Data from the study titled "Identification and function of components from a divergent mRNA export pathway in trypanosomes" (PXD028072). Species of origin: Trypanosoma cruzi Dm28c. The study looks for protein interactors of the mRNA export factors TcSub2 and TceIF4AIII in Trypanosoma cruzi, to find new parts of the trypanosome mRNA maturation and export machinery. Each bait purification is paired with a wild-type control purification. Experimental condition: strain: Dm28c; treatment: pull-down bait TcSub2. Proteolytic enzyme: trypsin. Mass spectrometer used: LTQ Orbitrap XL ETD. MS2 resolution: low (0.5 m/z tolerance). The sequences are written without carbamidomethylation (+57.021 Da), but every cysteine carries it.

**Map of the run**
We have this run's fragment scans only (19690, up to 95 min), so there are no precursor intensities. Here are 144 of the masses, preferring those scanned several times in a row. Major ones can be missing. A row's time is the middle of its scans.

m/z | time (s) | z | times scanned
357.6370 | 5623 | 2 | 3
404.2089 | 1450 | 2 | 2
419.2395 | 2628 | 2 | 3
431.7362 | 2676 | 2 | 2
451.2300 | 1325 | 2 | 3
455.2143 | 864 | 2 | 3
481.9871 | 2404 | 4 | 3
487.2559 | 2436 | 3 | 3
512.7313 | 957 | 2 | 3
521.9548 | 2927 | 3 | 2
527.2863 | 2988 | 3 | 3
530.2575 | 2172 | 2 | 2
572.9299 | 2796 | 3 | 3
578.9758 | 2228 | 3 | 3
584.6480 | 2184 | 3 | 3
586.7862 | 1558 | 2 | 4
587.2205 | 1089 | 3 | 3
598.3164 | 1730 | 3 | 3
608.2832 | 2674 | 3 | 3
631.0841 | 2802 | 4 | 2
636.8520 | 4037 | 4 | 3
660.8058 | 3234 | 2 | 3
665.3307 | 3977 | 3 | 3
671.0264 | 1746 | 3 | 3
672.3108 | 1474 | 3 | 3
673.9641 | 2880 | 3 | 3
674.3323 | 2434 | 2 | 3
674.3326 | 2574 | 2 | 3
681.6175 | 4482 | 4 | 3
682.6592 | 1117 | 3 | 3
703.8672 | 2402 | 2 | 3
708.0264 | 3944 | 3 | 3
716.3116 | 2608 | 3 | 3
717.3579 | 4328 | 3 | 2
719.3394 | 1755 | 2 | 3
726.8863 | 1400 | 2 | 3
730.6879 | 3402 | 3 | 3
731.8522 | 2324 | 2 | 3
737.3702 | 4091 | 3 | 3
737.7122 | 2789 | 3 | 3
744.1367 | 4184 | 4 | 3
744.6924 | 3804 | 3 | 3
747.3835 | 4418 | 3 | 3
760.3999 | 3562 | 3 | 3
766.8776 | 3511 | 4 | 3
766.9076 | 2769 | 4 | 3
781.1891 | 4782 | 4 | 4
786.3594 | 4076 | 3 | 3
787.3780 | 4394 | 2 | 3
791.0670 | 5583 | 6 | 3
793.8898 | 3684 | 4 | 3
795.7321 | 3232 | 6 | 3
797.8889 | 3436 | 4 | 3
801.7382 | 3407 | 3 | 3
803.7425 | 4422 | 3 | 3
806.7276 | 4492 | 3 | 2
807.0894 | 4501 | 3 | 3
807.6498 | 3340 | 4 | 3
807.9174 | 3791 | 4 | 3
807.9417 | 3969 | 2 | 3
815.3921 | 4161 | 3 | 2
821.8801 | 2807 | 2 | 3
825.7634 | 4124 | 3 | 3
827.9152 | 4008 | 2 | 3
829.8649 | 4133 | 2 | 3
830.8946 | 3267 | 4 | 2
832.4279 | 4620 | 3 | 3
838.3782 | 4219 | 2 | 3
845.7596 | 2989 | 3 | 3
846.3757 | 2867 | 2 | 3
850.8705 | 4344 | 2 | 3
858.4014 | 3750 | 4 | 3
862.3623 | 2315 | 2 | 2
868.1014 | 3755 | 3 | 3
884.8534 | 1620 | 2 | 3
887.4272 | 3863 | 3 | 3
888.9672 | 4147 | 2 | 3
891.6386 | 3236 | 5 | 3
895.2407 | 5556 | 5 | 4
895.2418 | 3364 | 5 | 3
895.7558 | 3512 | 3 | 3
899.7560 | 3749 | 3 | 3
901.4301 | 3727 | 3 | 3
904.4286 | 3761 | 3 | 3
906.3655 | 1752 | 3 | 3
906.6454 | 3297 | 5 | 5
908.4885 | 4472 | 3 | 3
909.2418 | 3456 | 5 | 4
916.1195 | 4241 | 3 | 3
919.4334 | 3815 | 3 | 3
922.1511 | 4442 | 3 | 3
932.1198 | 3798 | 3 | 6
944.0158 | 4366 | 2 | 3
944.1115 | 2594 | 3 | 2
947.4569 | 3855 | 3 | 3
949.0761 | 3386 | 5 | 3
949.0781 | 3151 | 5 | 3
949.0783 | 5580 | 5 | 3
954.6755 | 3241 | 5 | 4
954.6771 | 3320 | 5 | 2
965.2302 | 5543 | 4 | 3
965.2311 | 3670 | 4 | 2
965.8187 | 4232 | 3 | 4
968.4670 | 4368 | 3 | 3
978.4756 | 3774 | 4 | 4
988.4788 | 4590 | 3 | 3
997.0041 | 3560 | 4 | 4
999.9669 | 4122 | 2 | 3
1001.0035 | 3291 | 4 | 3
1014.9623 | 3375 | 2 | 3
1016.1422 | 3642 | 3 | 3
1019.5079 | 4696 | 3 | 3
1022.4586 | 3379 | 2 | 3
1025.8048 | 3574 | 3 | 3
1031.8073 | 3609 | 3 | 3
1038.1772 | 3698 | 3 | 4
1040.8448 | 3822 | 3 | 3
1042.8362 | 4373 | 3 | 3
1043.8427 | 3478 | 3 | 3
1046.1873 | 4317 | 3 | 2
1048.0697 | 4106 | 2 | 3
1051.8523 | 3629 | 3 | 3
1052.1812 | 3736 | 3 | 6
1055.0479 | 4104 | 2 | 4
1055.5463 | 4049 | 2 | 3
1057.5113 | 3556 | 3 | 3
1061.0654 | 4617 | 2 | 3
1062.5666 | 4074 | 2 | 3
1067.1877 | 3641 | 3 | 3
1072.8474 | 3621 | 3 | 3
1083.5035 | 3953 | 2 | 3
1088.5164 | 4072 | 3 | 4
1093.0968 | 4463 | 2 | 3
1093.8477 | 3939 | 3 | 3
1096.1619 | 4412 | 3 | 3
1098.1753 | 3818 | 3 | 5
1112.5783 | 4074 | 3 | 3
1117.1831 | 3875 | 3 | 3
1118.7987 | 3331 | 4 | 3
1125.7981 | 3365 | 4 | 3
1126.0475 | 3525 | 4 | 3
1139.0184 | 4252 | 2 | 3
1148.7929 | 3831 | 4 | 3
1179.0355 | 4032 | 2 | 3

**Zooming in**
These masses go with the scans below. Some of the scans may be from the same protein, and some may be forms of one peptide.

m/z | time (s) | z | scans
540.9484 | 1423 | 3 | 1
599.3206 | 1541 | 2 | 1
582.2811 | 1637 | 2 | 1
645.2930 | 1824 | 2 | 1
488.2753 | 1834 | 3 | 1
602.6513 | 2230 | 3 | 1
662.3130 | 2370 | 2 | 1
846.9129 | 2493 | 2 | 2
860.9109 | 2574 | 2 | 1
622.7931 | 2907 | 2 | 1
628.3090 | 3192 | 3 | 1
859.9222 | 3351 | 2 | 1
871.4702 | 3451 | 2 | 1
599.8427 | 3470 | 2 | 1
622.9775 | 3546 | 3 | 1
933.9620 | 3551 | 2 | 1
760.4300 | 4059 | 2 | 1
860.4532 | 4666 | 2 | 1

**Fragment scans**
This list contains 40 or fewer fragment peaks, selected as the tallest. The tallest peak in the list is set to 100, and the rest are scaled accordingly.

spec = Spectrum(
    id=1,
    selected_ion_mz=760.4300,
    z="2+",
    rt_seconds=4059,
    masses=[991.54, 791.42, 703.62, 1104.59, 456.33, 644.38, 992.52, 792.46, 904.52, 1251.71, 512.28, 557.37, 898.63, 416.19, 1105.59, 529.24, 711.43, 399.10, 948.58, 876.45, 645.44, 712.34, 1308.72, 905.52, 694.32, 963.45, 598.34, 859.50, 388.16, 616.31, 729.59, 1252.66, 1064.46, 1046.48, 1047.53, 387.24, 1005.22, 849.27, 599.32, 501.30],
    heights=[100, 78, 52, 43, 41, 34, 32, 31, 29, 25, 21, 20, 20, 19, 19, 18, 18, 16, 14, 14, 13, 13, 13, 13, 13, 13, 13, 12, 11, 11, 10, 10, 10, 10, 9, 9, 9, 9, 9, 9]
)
Top hit: NPGFISIFSTPIVK
P(correct): 99%
Source protein: DNA topoisomerase 2 (TOP2, P30190)
Labelled peaks: 387.24 y(7)-H2O++ | 388.16 a(4)+ | 399.10 b(4)-NH3+ | 416.19 b(4)+ | 456.33 y(4)+ | 501.30 a(5)+ | 512.28 b(5)-NH3+ | 529.24 b(5)+ | 557.37 y(5)+ | 598.34 b(6)-H2O+ | 616.31 b(6)+ | 644.38 y(6)+ | 645.44 y(6)+ M+1 | 703.62 y(13)++ | 711.43 b(7)-H2O+ | 791.42 y(7)+ | 792.46 y(7)+ M+1 | 859.50 b(8)-NH3+ | 876.45 b(8)+ | 904.52 y(8)+ | 905.52 y(8)+ M+1 | 963.45 b(9)+ | 991.54 y(9)+ | 992.52 y(9)+ M+1 | 1046.48 b(10)-H2O+ | 1064.46 b(10)+ | 1104.59 y(10)+ | 1105.59 y(10)+ M+1 | 1251.71 y(11)+ | 1252.66 y(11)+ M+1 | 1308.72 y(12)+

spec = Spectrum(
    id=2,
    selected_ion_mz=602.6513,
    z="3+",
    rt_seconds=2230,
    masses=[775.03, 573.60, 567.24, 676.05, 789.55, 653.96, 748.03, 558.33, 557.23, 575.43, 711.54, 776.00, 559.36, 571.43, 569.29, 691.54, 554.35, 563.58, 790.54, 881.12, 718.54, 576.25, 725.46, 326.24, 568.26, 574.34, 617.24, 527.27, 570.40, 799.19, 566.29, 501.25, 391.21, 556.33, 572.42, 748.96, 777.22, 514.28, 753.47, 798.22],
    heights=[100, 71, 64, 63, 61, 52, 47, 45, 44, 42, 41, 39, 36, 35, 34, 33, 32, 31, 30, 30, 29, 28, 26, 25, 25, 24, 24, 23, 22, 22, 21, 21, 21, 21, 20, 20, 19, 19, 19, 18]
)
Top hit: no peptide assigned

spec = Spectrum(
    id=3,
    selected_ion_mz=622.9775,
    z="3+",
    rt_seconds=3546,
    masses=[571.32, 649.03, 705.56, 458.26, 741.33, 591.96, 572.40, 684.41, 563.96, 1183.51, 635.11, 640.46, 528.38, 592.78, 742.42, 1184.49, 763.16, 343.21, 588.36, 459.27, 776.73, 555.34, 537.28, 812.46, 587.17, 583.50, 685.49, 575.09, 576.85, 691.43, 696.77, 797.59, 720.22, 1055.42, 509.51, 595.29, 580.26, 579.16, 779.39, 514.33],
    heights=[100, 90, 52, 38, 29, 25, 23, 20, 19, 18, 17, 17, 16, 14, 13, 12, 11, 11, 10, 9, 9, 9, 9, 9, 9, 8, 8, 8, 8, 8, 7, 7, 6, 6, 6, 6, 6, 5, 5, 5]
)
Top hit: DRYVNMFEAGIIDPAR
P(correct): 90%
Source protein: Chaperonin HSP60, mitochondrial (HSP60, Q95046)
Labelled peaks: 343.21 y(3)+ | 458.26 y(4)+ | 459.27 y(4)+ M+1 | 528.38 b(8)++ | 563.96 b(9)++ | 571.32 y(5)+ | 572.40 y(5)+ M+1 | 583.50 b(10)-H2O++ | 649.03 b(11)++ | 684.41 y(6)+ | 685.49 y(6)+ M+1 | 705.56 b(12)++ | 741.33 y(7)+ | 742.42 y(7)+ M+1 | 763.16 b(13)++ | 779.39 b(6)+ | 812.46 y(8)+ | 1055.42 b(8)+ | 1183.51 b(10)+ | 1184.49 b(10)+ M+1

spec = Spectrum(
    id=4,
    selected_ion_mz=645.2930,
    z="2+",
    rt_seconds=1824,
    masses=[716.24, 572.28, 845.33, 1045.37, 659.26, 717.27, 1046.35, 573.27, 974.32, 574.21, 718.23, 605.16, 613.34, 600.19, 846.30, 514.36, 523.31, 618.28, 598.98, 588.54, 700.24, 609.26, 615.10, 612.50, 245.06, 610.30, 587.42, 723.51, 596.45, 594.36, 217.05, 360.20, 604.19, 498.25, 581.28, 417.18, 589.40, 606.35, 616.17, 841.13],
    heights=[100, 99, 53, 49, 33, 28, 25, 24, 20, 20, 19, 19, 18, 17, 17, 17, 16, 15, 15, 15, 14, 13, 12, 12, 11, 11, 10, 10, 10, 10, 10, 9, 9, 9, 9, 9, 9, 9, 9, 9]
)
Top hit: LMAEEGSPDANR
P(correct): 99%
Source protein: Putative 40S ribosomal protein S33 (C4B63_37g1437c, A0A2V2UXY1)
Labelled peaks: 217.05 a(2)+ | 245.06 b(2)+ | 360.20 y(3)+ | 417.18 a(4)+ | 523.31 y(10)++ | 572.28 y(5)+ | 573.27 y(5)+ M+1 | 574.21 b(5)+ | 659.26 y(6)+ | 700.24 b(7)-H2O+ | 716.24 y(7)+ | 717.27 y(7)+ M+1 | 845.33 y(8)+ | 846.30 y(8)+ M+1 | 974.32 y(9)+ | 1045.37 y(10)+ | 1046.35 y(10)+ M+1

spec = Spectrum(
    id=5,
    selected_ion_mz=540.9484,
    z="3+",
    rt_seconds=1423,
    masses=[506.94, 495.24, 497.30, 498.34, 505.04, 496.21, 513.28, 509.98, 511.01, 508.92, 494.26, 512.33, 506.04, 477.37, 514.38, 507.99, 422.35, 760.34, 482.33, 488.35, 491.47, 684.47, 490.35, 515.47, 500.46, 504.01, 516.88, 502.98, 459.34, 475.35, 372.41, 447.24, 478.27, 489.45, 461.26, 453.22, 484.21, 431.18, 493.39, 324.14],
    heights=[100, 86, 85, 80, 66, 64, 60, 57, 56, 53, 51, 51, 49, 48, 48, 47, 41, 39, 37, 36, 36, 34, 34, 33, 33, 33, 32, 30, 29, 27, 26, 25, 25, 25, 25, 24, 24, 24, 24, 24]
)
Top hit: RPHVGQSVGGGGGGGSVR
P(correct): 90%
Source protein: DNA topoisomerase 2 (TOP2, P30190)
Labelled peaks: 431.18 b(8)++ | 475.35 y(5)+ | 488.35 b(10)++ | 490.35 b(4)+ | 516.88 b(11)++ | 684.47 y(16)++ | 760.34 y(10)+

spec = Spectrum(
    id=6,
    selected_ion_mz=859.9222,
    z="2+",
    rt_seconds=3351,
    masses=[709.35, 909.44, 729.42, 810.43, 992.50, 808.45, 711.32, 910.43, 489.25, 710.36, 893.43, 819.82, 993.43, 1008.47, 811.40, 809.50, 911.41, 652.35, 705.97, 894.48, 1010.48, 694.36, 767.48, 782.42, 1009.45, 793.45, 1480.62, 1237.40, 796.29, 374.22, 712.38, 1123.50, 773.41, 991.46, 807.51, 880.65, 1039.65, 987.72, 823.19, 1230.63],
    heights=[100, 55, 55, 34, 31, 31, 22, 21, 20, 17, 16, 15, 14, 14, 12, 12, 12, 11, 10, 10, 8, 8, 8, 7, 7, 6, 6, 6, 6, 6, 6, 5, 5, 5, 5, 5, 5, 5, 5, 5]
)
Top hit: [Delta:H(2)C(2)]-VLENNDVTVGYDAQR
P(correct): 80%
Lower-ranked matches: another sequence or form - 20%
Source protein: Chaperonin HSP60, mitochondrial (HSP60, Q95046), if the peptide is right
Labelled peaks: 374.22 y(3)+ | 489.25 y(4)+ | 652.35 y(5)+ | 694.36 b(6)-NH3+ | 709.35 y(6)+ | 710.36 y(6)+ M+1 | 711.32 b(6)+ | 712.38 b(6)+ M+1 | 782.42 a(7)+ | 793.45 b(7)-NH3+ | 808.45 y(7)+ | 809.50 y(7)+ M+1 | 810.43 b(7)+ | 811.40 b(7)+ M+1 | 893.43 b(8)-H2O+ | 894.48 b(8)-H2O+ M+1 | 909.44 y(8)+ | 910.43 y(8)+ M+1 | 991.46 y(9)-NH3+ | 992.50 b(9)-H2O+ | 993.43 b(9)-H2O+ M+1 | 1008.47 y(9)+ | 1009.45 y(9)+ M+1 | 1010.48 b(9)+ | 1039.65 a(10)+ | 1123.50 y(10)+ | 1230.63 b(11)+ | 1480.62 y(13)+

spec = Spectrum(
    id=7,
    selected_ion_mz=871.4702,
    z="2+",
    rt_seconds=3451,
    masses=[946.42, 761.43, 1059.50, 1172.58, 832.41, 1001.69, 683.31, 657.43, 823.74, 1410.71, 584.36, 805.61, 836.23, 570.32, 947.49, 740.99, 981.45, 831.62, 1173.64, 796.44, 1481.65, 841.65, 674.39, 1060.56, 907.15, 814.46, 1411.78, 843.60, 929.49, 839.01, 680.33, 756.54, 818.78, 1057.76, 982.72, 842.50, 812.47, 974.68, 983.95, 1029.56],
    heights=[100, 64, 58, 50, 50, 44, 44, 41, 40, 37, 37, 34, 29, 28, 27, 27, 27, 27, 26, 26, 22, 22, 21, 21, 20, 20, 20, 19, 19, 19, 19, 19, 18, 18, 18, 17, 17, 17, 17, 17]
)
Top hit: IVDEILLNASDNIANK
P(correct): 99%
Source protein: DNA topoisomerase 2 (TOP2, P30190)
Labelled peaks: 570.32 b(5)+ | 674.39 y(6)+ | 683.31 b(6)+ | 756.54 y(14)-H2O++ | 761.43 y(7)+ | 796.44 b(7)+ | 832.41 y(8)+ | 929.49 y(9)-NH3+ | 946.42 y(9)+ | 947.49 y(9)+ M+1 | 981.45 b(9)+ | 1059.50 y(10)+ | 1060.56 y(10)+ M+1 | 1172.58 y(11)+ | 1173.64 y(11)+ M+1 | 1410.71 b(13)+ | 1411.78 b(13)+ M+1 | 1481.65 b(14)+

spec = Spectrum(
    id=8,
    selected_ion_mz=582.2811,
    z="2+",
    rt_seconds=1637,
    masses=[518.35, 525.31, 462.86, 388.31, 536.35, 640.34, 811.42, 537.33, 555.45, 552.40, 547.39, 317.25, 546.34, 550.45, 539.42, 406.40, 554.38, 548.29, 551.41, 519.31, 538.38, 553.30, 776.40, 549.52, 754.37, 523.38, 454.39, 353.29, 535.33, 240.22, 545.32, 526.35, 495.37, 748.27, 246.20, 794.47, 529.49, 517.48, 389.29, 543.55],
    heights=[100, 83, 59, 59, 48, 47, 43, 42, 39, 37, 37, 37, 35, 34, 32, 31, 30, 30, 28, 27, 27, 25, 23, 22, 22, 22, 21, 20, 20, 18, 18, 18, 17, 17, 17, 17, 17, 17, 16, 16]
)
Top hit: [Gln->pyro-Glu]-QQLGNDHAAAR
P(correct): 99%
Source protein: DNA topoisomerase 2 (TOP2, P30190)
Labelled peaks: 240.22 b(2)+ | 246.20 y(2)+ | 317.25 y(3)+ | 353.29 b(3)+ | 388.31 y(4)+ | 389.29 y(4)+ M+1 | 406.40 y(8)++ | 462.86 y(9)++ | 495.37 b(10)++ | 525.31 y(5)+ | 526.35 y(5)+ M+1 | 640.34 y(6)+ | 754.37 y(7)+ | 776.40 b(7)+ | 811.42 y(8)+

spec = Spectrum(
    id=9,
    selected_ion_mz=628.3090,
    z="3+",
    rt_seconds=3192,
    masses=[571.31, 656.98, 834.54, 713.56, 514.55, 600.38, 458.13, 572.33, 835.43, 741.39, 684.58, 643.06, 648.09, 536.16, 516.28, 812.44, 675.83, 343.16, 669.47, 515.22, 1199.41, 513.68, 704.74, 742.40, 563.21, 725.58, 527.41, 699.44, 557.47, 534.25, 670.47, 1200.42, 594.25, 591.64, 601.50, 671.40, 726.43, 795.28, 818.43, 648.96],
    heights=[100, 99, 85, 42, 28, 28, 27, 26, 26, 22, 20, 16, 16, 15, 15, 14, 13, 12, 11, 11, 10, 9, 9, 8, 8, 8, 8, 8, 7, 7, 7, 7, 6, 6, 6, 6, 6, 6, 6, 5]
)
Against scan 3, the neutral mass is about 15.99 Da heavier. Recurring here: that scan's y(3)+, y(4)+, y(5)+, y(7)+ and y(8)+. Shifted by that mass, divided by the ion's charge: that scan's b(6)+ to 795.28, b(8)++ to 536.16, b(10)+ to 1199.41, b(11)++ to 656.98, b(12)++ to 713.56.
Top hit: DRYVNM[Oxidation]FEAGIIDPAR
P(correct): 99%
Source protein: Chaperonin HSP60, mitochondrial (HSP60, Q95046)
Labelled peaks: 343.16 y(3)+ | 458.13 y(4)+ | 516.28 b(4)-H2O+ | 527.41 b(8)-H2O++ | 534.25 b(4)+ | 536.16 b(8)++ | 571.31 y(5)+ | 572.33 y(5)+ M+1 | 600.38 b(10)++ | 656.98 b(11)++ | 675.83 y(12)++ | 704.74 b(12)-NH3++ or b(12)-H2O++ | 713.56 b(12)++ | 741.39 y(7)+ | 742.40 y(7)+ M+1 | 795.28 b(6)+ | 812.44 y(8)+ | 1199.41 b(10)+ | 1200.42 b(10)+ M+1

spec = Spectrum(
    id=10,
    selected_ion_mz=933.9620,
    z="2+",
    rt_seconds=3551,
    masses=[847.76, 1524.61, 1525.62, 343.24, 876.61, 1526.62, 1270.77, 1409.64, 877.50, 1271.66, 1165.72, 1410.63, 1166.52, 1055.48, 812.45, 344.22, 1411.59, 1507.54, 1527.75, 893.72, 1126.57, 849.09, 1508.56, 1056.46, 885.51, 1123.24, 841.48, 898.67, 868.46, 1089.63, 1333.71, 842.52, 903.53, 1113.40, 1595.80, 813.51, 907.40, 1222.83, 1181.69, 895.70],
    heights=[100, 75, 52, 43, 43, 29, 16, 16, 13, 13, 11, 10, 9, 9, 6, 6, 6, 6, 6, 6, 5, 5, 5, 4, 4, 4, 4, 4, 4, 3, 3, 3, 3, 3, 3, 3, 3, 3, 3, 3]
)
Same neutral mass as scan 3, at another charge and at about the same time. Shared peaks include that scan's b(8)+, y(3)+ and y(8)+.
Top hit: DRYVNMFEAGIIDPAR
P(correct): 90%
Source protein: Chaperonin HSP60, mitochondrial (HSP60, Q95046)
Labelled peaks: 343.24 y(3)+ | 812.45 y(8)+ | 813.51 y(8)+ M+1 | 876.61 y(15)++ | 1055.48 b(8)+ | 1056.46 b(8)+ M+1 | 1126.57 b(9)+ | 1333.71 y(12)+ | 1409.64 b(12)+ | 1410.63 b(12)+ M+1 | 1507.54 b(13)-NH3+ | 1508.56 b(13)-NH3+ M+1 | 1524.61 b(13)+ | 1525.62 b(13)+ M+1 | 1595.80 y(14)+

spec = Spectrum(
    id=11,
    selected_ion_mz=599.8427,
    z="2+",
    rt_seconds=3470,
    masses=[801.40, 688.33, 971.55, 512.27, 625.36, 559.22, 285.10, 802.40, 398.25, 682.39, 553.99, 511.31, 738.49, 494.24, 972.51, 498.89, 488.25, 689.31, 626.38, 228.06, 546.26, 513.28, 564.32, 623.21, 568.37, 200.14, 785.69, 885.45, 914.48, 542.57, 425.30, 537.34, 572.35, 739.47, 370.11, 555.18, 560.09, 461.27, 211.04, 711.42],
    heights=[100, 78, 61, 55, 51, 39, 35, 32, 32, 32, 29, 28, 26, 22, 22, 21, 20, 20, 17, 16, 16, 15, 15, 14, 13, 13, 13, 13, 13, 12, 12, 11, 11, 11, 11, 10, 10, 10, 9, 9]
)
Top hit: NLGLLEAELAR
P(correct): 99%
Source protein: DNA topoisomerase 2 (TOP2, P30190)
Labelled peaks: 200.14 a(2)+ | 211.04 b(2)-NH3+ | 228.06 b(2)+ | 285.10 b(3)+ | 370.11 a(4)+ | 398.25 b(4)+ | 488.25 y(4)+ | 494.24 b(5)-NH3+ | 511.31 b(5)+ | 559.22 y(5)+ | 560.09 y(5)+ M+1 | 623.21 b(6)-NH3+ | 688.33 y(6)+ | 689.31 y(6)+ M+1 | 711.42 b(7)+ | 801.40 y(7)+ | 802.40 y(7)+ M+1 | 914.48 y(8)+ | 971.55 y(9)+ | 972.51 y(9)+ M+1

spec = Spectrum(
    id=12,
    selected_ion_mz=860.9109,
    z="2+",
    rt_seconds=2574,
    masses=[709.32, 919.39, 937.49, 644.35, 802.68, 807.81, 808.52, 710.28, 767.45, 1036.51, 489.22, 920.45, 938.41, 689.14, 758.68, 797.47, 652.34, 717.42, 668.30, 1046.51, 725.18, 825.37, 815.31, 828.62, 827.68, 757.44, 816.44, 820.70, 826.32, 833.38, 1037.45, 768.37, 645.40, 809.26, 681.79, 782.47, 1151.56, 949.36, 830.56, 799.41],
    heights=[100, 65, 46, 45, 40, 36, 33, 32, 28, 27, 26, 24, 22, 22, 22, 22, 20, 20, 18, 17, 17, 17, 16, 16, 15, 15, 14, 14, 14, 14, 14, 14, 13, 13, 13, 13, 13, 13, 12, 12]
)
Top hit: VLENNDVT[Formyl]VGYDAQR
P(correct): 90%
Source protein: Chaperonin HSP60, mitochondrial (HSP60, Q95046)
Labelled peaks: 489.22 y(4)+ | 652.34 y(5)+ | 668.30 b(6)-NH3+ | 709.32 y(6)+ | 710.28 y(6)+ M+1 | 767.45 b(7)-NH3+ | 768.37 b(7)-NH3+ M+1 | 808.52 y(7)+ | 937.49 y(8)+ | 938.41 y(8)+ M+1 | 1036.51 y(9)+ | 1037.45 y(9)+ M+1 | 1151.56 y(10)+

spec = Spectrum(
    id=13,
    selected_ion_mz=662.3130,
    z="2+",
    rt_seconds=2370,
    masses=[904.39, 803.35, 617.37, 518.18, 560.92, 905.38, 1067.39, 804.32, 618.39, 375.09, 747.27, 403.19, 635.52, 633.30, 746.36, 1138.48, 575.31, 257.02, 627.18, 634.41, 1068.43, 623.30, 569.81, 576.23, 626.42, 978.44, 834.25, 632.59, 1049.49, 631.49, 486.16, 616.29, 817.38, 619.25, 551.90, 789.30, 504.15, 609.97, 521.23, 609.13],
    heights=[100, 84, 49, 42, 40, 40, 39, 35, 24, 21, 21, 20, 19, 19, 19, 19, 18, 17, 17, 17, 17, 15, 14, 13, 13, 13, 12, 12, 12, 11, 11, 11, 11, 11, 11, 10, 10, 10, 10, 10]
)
Top hit: ANAYTGEVDIDR
P(correct): 99%
Source protein: DNA topoisomerase 2 (TOP2, P30190)
Labelled peaks: 257.02 b(3)+ | 403.19 y(3)+ | 504.15 b(5)-NH3+ | 518.18 y(4)+ | 521.23 b(5)+ | 560.92 y(10)-H2O++ | 569.81 y(10)++ | 617.37 y(5)+ | 618.39 y(5)+ M+1 | 746.36 y(6)+ | 789.30 b(8)-NH3+ | 803.35 y(7)+ | 804.32 y(7)+ M+1 | 904.39 y(8)+ | 905.38 y(8)+ M+1 | 1049.49 y(9)-H2O+ | 1067.39 y(9)+ | 1068.43 y(9)+ M+1 | 1138.48 y(10)+

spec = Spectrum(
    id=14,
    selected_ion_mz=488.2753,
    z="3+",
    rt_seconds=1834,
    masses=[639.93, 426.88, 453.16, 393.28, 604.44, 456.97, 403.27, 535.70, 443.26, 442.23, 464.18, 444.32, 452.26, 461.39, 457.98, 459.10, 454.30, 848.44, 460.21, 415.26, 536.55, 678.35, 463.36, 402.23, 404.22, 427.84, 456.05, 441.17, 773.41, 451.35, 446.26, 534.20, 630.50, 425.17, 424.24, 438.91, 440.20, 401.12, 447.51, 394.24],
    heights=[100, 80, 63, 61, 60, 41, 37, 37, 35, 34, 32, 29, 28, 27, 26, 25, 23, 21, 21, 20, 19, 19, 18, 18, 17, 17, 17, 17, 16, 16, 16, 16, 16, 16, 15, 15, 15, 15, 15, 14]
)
Top hit: ALAHAVDGLKPSQR
P(correct): 90%
Source protein: DNA topoisomerase 2 (TOP2, P30190)
Labelled peaks: 393.28 b(4)+ or y(7)++ | 403.27 y(11)+++ | 446.26 b(5)-H2O+ | 464.18 b(5)+ | 535.70 y(10)++ | 604.44 y(11)++ | 639.93 y(12)++ | 678.35 b(7)+ | 848.44 b(9)+

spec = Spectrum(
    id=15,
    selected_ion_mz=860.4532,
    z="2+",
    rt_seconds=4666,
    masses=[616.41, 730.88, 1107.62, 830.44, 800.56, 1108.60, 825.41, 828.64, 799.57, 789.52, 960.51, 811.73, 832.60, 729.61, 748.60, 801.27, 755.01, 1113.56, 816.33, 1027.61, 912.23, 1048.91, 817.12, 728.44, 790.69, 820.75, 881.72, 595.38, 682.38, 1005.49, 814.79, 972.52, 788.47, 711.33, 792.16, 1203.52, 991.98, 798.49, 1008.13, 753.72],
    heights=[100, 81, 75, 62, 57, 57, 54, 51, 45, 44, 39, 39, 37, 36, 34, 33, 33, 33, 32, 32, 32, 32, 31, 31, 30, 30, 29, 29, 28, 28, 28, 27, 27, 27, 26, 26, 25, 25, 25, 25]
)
Top hit: ELQELFCALGLELGK
P(correct): 90%
Source protein: DNA topoisomerase 2 (TOP2, P30190)
Labelled peaks: 595.38 b(5)-H2O+ | 616.41 y(6)+ | 729.61 y(7)+ | 800.56 y(8)+ | 960.51 y(9)+ | 1107.62 y(10)+ | 1108.60 y(10)+ M+1

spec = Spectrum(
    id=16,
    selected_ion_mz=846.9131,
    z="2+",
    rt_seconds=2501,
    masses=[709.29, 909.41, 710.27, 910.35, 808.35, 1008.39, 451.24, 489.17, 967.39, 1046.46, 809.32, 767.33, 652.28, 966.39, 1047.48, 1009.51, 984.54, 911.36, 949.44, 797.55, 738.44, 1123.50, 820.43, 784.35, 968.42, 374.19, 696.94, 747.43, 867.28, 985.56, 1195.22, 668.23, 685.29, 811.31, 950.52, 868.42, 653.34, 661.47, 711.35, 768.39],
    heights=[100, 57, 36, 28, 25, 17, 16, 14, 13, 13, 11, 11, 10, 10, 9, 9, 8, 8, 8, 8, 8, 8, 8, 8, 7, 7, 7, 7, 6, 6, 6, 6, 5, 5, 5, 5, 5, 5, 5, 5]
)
Relative to scan 12, the neutral mass is about 28.00 Da lighter. The peaks in common include that scan's y(4)+, y(5)+, y(6)+ and y(7)+. Shifted by that mass: scan 12's y(8)+ to 909.41, y(9)+ to 1008.39, y(10)+ to 1123.50.
Top hit: VLENNDVTVGYDAQR
P(correct): 99%
Source protein: Chaperonin HSP60, mitochondrial (HSP60, Q95046)
Labelled peaks: 374.19 y(3)+ | 489.17 y(4)+ | 652.28 y(5)+ | 653.34 y(5)+ M+1 | 668.23 b(6)-NH3+ | 685.29 b(6)+ | 709.29 y(6)+ | 710.27 y(6)+ M+1 | 767.33 b(7)-NH3+ | 768.39 b(7)-NH3+ M+1 | 784.35 b(7)+ | 797.55 y(14)++ | 808.35 y(7)+ | 809.32 y(7)+ M+1 | 867.28 b(8)-H2O+ | 909.41 y(8)+ | 910.35 y(8)+ M+1 | 966.39 b(9)-H2O+ | 967.39 b(9)-NH3+ | 968.42 b(9)-NH3+ M+1 | 984.54 b(9)+ | 985.56 b(9)+ M+1 | 1008.39 y(9)+ | 1009.51 y(9)+ M+1 | 1123.50 y(10)+

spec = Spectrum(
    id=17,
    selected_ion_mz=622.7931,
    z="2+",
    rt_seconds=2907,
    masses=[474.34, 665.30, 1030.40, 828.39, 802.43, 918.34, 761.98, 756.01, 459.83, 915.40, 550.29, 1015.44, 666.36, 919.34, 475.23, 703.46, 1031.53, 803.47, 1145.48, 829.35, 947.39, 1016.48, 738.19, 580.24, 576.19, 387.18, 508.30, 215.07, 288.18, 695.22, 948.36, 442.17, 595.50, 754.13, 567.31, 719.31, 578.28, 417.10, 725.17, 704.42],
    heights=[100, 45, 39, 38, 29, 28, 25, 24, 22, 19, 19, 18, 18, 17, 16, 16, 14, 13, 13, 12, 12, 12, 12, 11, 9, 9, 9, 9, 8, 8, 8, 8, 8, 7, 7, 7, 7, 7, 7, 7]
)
Top hit: VDDSYDYVLR
P(correct): 99%
Source protein: DNA topoisomerase 2 (TOP2, P30190)
Labelled peaks: 215.07 b(2)+ | 288.18 y(2)+ | 387.18 y(3)+ | 417.10 b(4)+ | 550.29 y(4)+ | 580.24 b(5)+ | 665.30 y(5)+ | 666.36 y(5)+ M+1 | 695.22 b(6)+ | 828.39 y(6)+ | 829.35 y(6)+ M+1 | 915.40 y(7)+ | 1030.40 y(8)+ | 1031.53 y(8)+ M+1 | 1145.48 y(9)+

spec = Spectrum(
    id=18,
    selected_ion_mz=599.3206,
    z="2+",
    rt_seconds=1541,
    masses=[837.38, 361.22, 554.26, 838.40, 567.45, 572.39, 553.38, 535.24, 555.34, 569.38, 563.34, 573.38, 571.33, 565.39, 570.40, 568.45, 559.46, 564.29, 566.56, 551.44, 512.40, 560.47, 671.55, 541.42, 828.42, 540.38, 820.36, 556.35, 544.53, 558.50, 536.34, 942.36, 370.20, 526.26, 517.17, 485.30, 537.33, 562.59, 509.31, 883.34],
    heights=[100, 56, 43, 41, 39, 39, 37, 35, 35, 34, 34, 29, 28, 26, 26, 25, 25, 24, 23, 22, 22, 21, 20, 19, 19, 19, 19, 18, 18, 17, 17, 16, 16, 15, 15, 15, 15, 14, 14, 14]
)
Top hit: RVNPPTGDVSR
P(correct): 99%
Source protein: DNA topoisomerase 2 (TOP2, P30190)
Labelled peaks: 361.22 y(3)+ | 370.20 b(3)+ | 512.40 b(10)++ or y(10)-H2O++ | 820.36 b(8)-NH3+ | 828.42 y(8)+ | 837.38 b(8)+ | 838.40 b(8)+ M+1 | 942.36 y(9)+

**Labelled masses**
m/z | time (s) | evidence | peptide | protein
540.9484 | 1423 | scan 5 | RPHVGQSVGGGGGGGSVR | TOP2
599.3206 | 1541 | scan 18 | RVNPPTGDVSR | TOP2
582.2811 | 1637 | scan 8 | [Gln->pyro-Glu]-QQLGNDHAAAR | TOP2
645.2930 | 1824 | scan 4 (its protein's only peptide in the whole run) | LMAEEGSPDANR | Putative 40S ribosomal protein S33 (A0A2V2UXY1) (rests on one peptide)
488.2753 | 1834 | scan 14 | ALAHAVDGLKPSQR | TOP2
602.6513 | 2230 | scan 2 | unassigned | -
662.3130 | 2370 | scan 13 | ANAYTGEVDIDR | TOP2
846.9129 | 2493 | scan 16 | VLENNDVTVGYDAQR | HSP60
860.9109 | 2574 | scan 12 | VLENNDVT[Formyl]VGYDAQR | HSP60
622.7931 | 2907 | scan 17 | VDDSYDYVLR | TOP2
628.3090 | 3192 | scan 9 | DRYVNM[Oxidation]FEAGIIDPAR | HSP60
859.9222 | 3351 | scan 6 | [Delta:H(2)C(2)]-VLENNDVTVGYDAQR (uncertain) | HSP60, if the peptide is right
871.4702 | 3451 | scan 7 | IVDEILLNASDNIANK | TOP2
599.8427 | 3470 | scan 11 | NLGLLEAELAR | TOP2
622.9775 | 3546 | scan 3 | DRYVNMFEAGIIDPAR | HSP60
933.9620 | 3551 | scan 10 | DRYVNMFEAGIIDPAR | HSP60
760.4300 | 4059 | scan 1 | NPGFISIFSTPIVK | TOP2
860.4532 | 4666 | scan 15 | ELQELFCALGLELGK | TOP2

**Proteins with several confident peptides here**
- Scans 1, 5, 7, 8, 11, 13, 14, 15, 17 and 18: 10 peptides of DNA topoisomerase 2 (TOP2, P30190). These scans cover residues 58-73, 483-497, 542-555, 643-654, 680-693, 760-770, 999-1009, 1047-1056, 1120-1130 and 1169-1186 of its 1232 residues.
- Scans 3, 9, 10, 12 and 16: 2 peptides of Chaperonin HSP60, mitochondrial (HSP60, Q95046). These scans cover residues 482-512 of its 562 residues. Scan 6 may belong here too.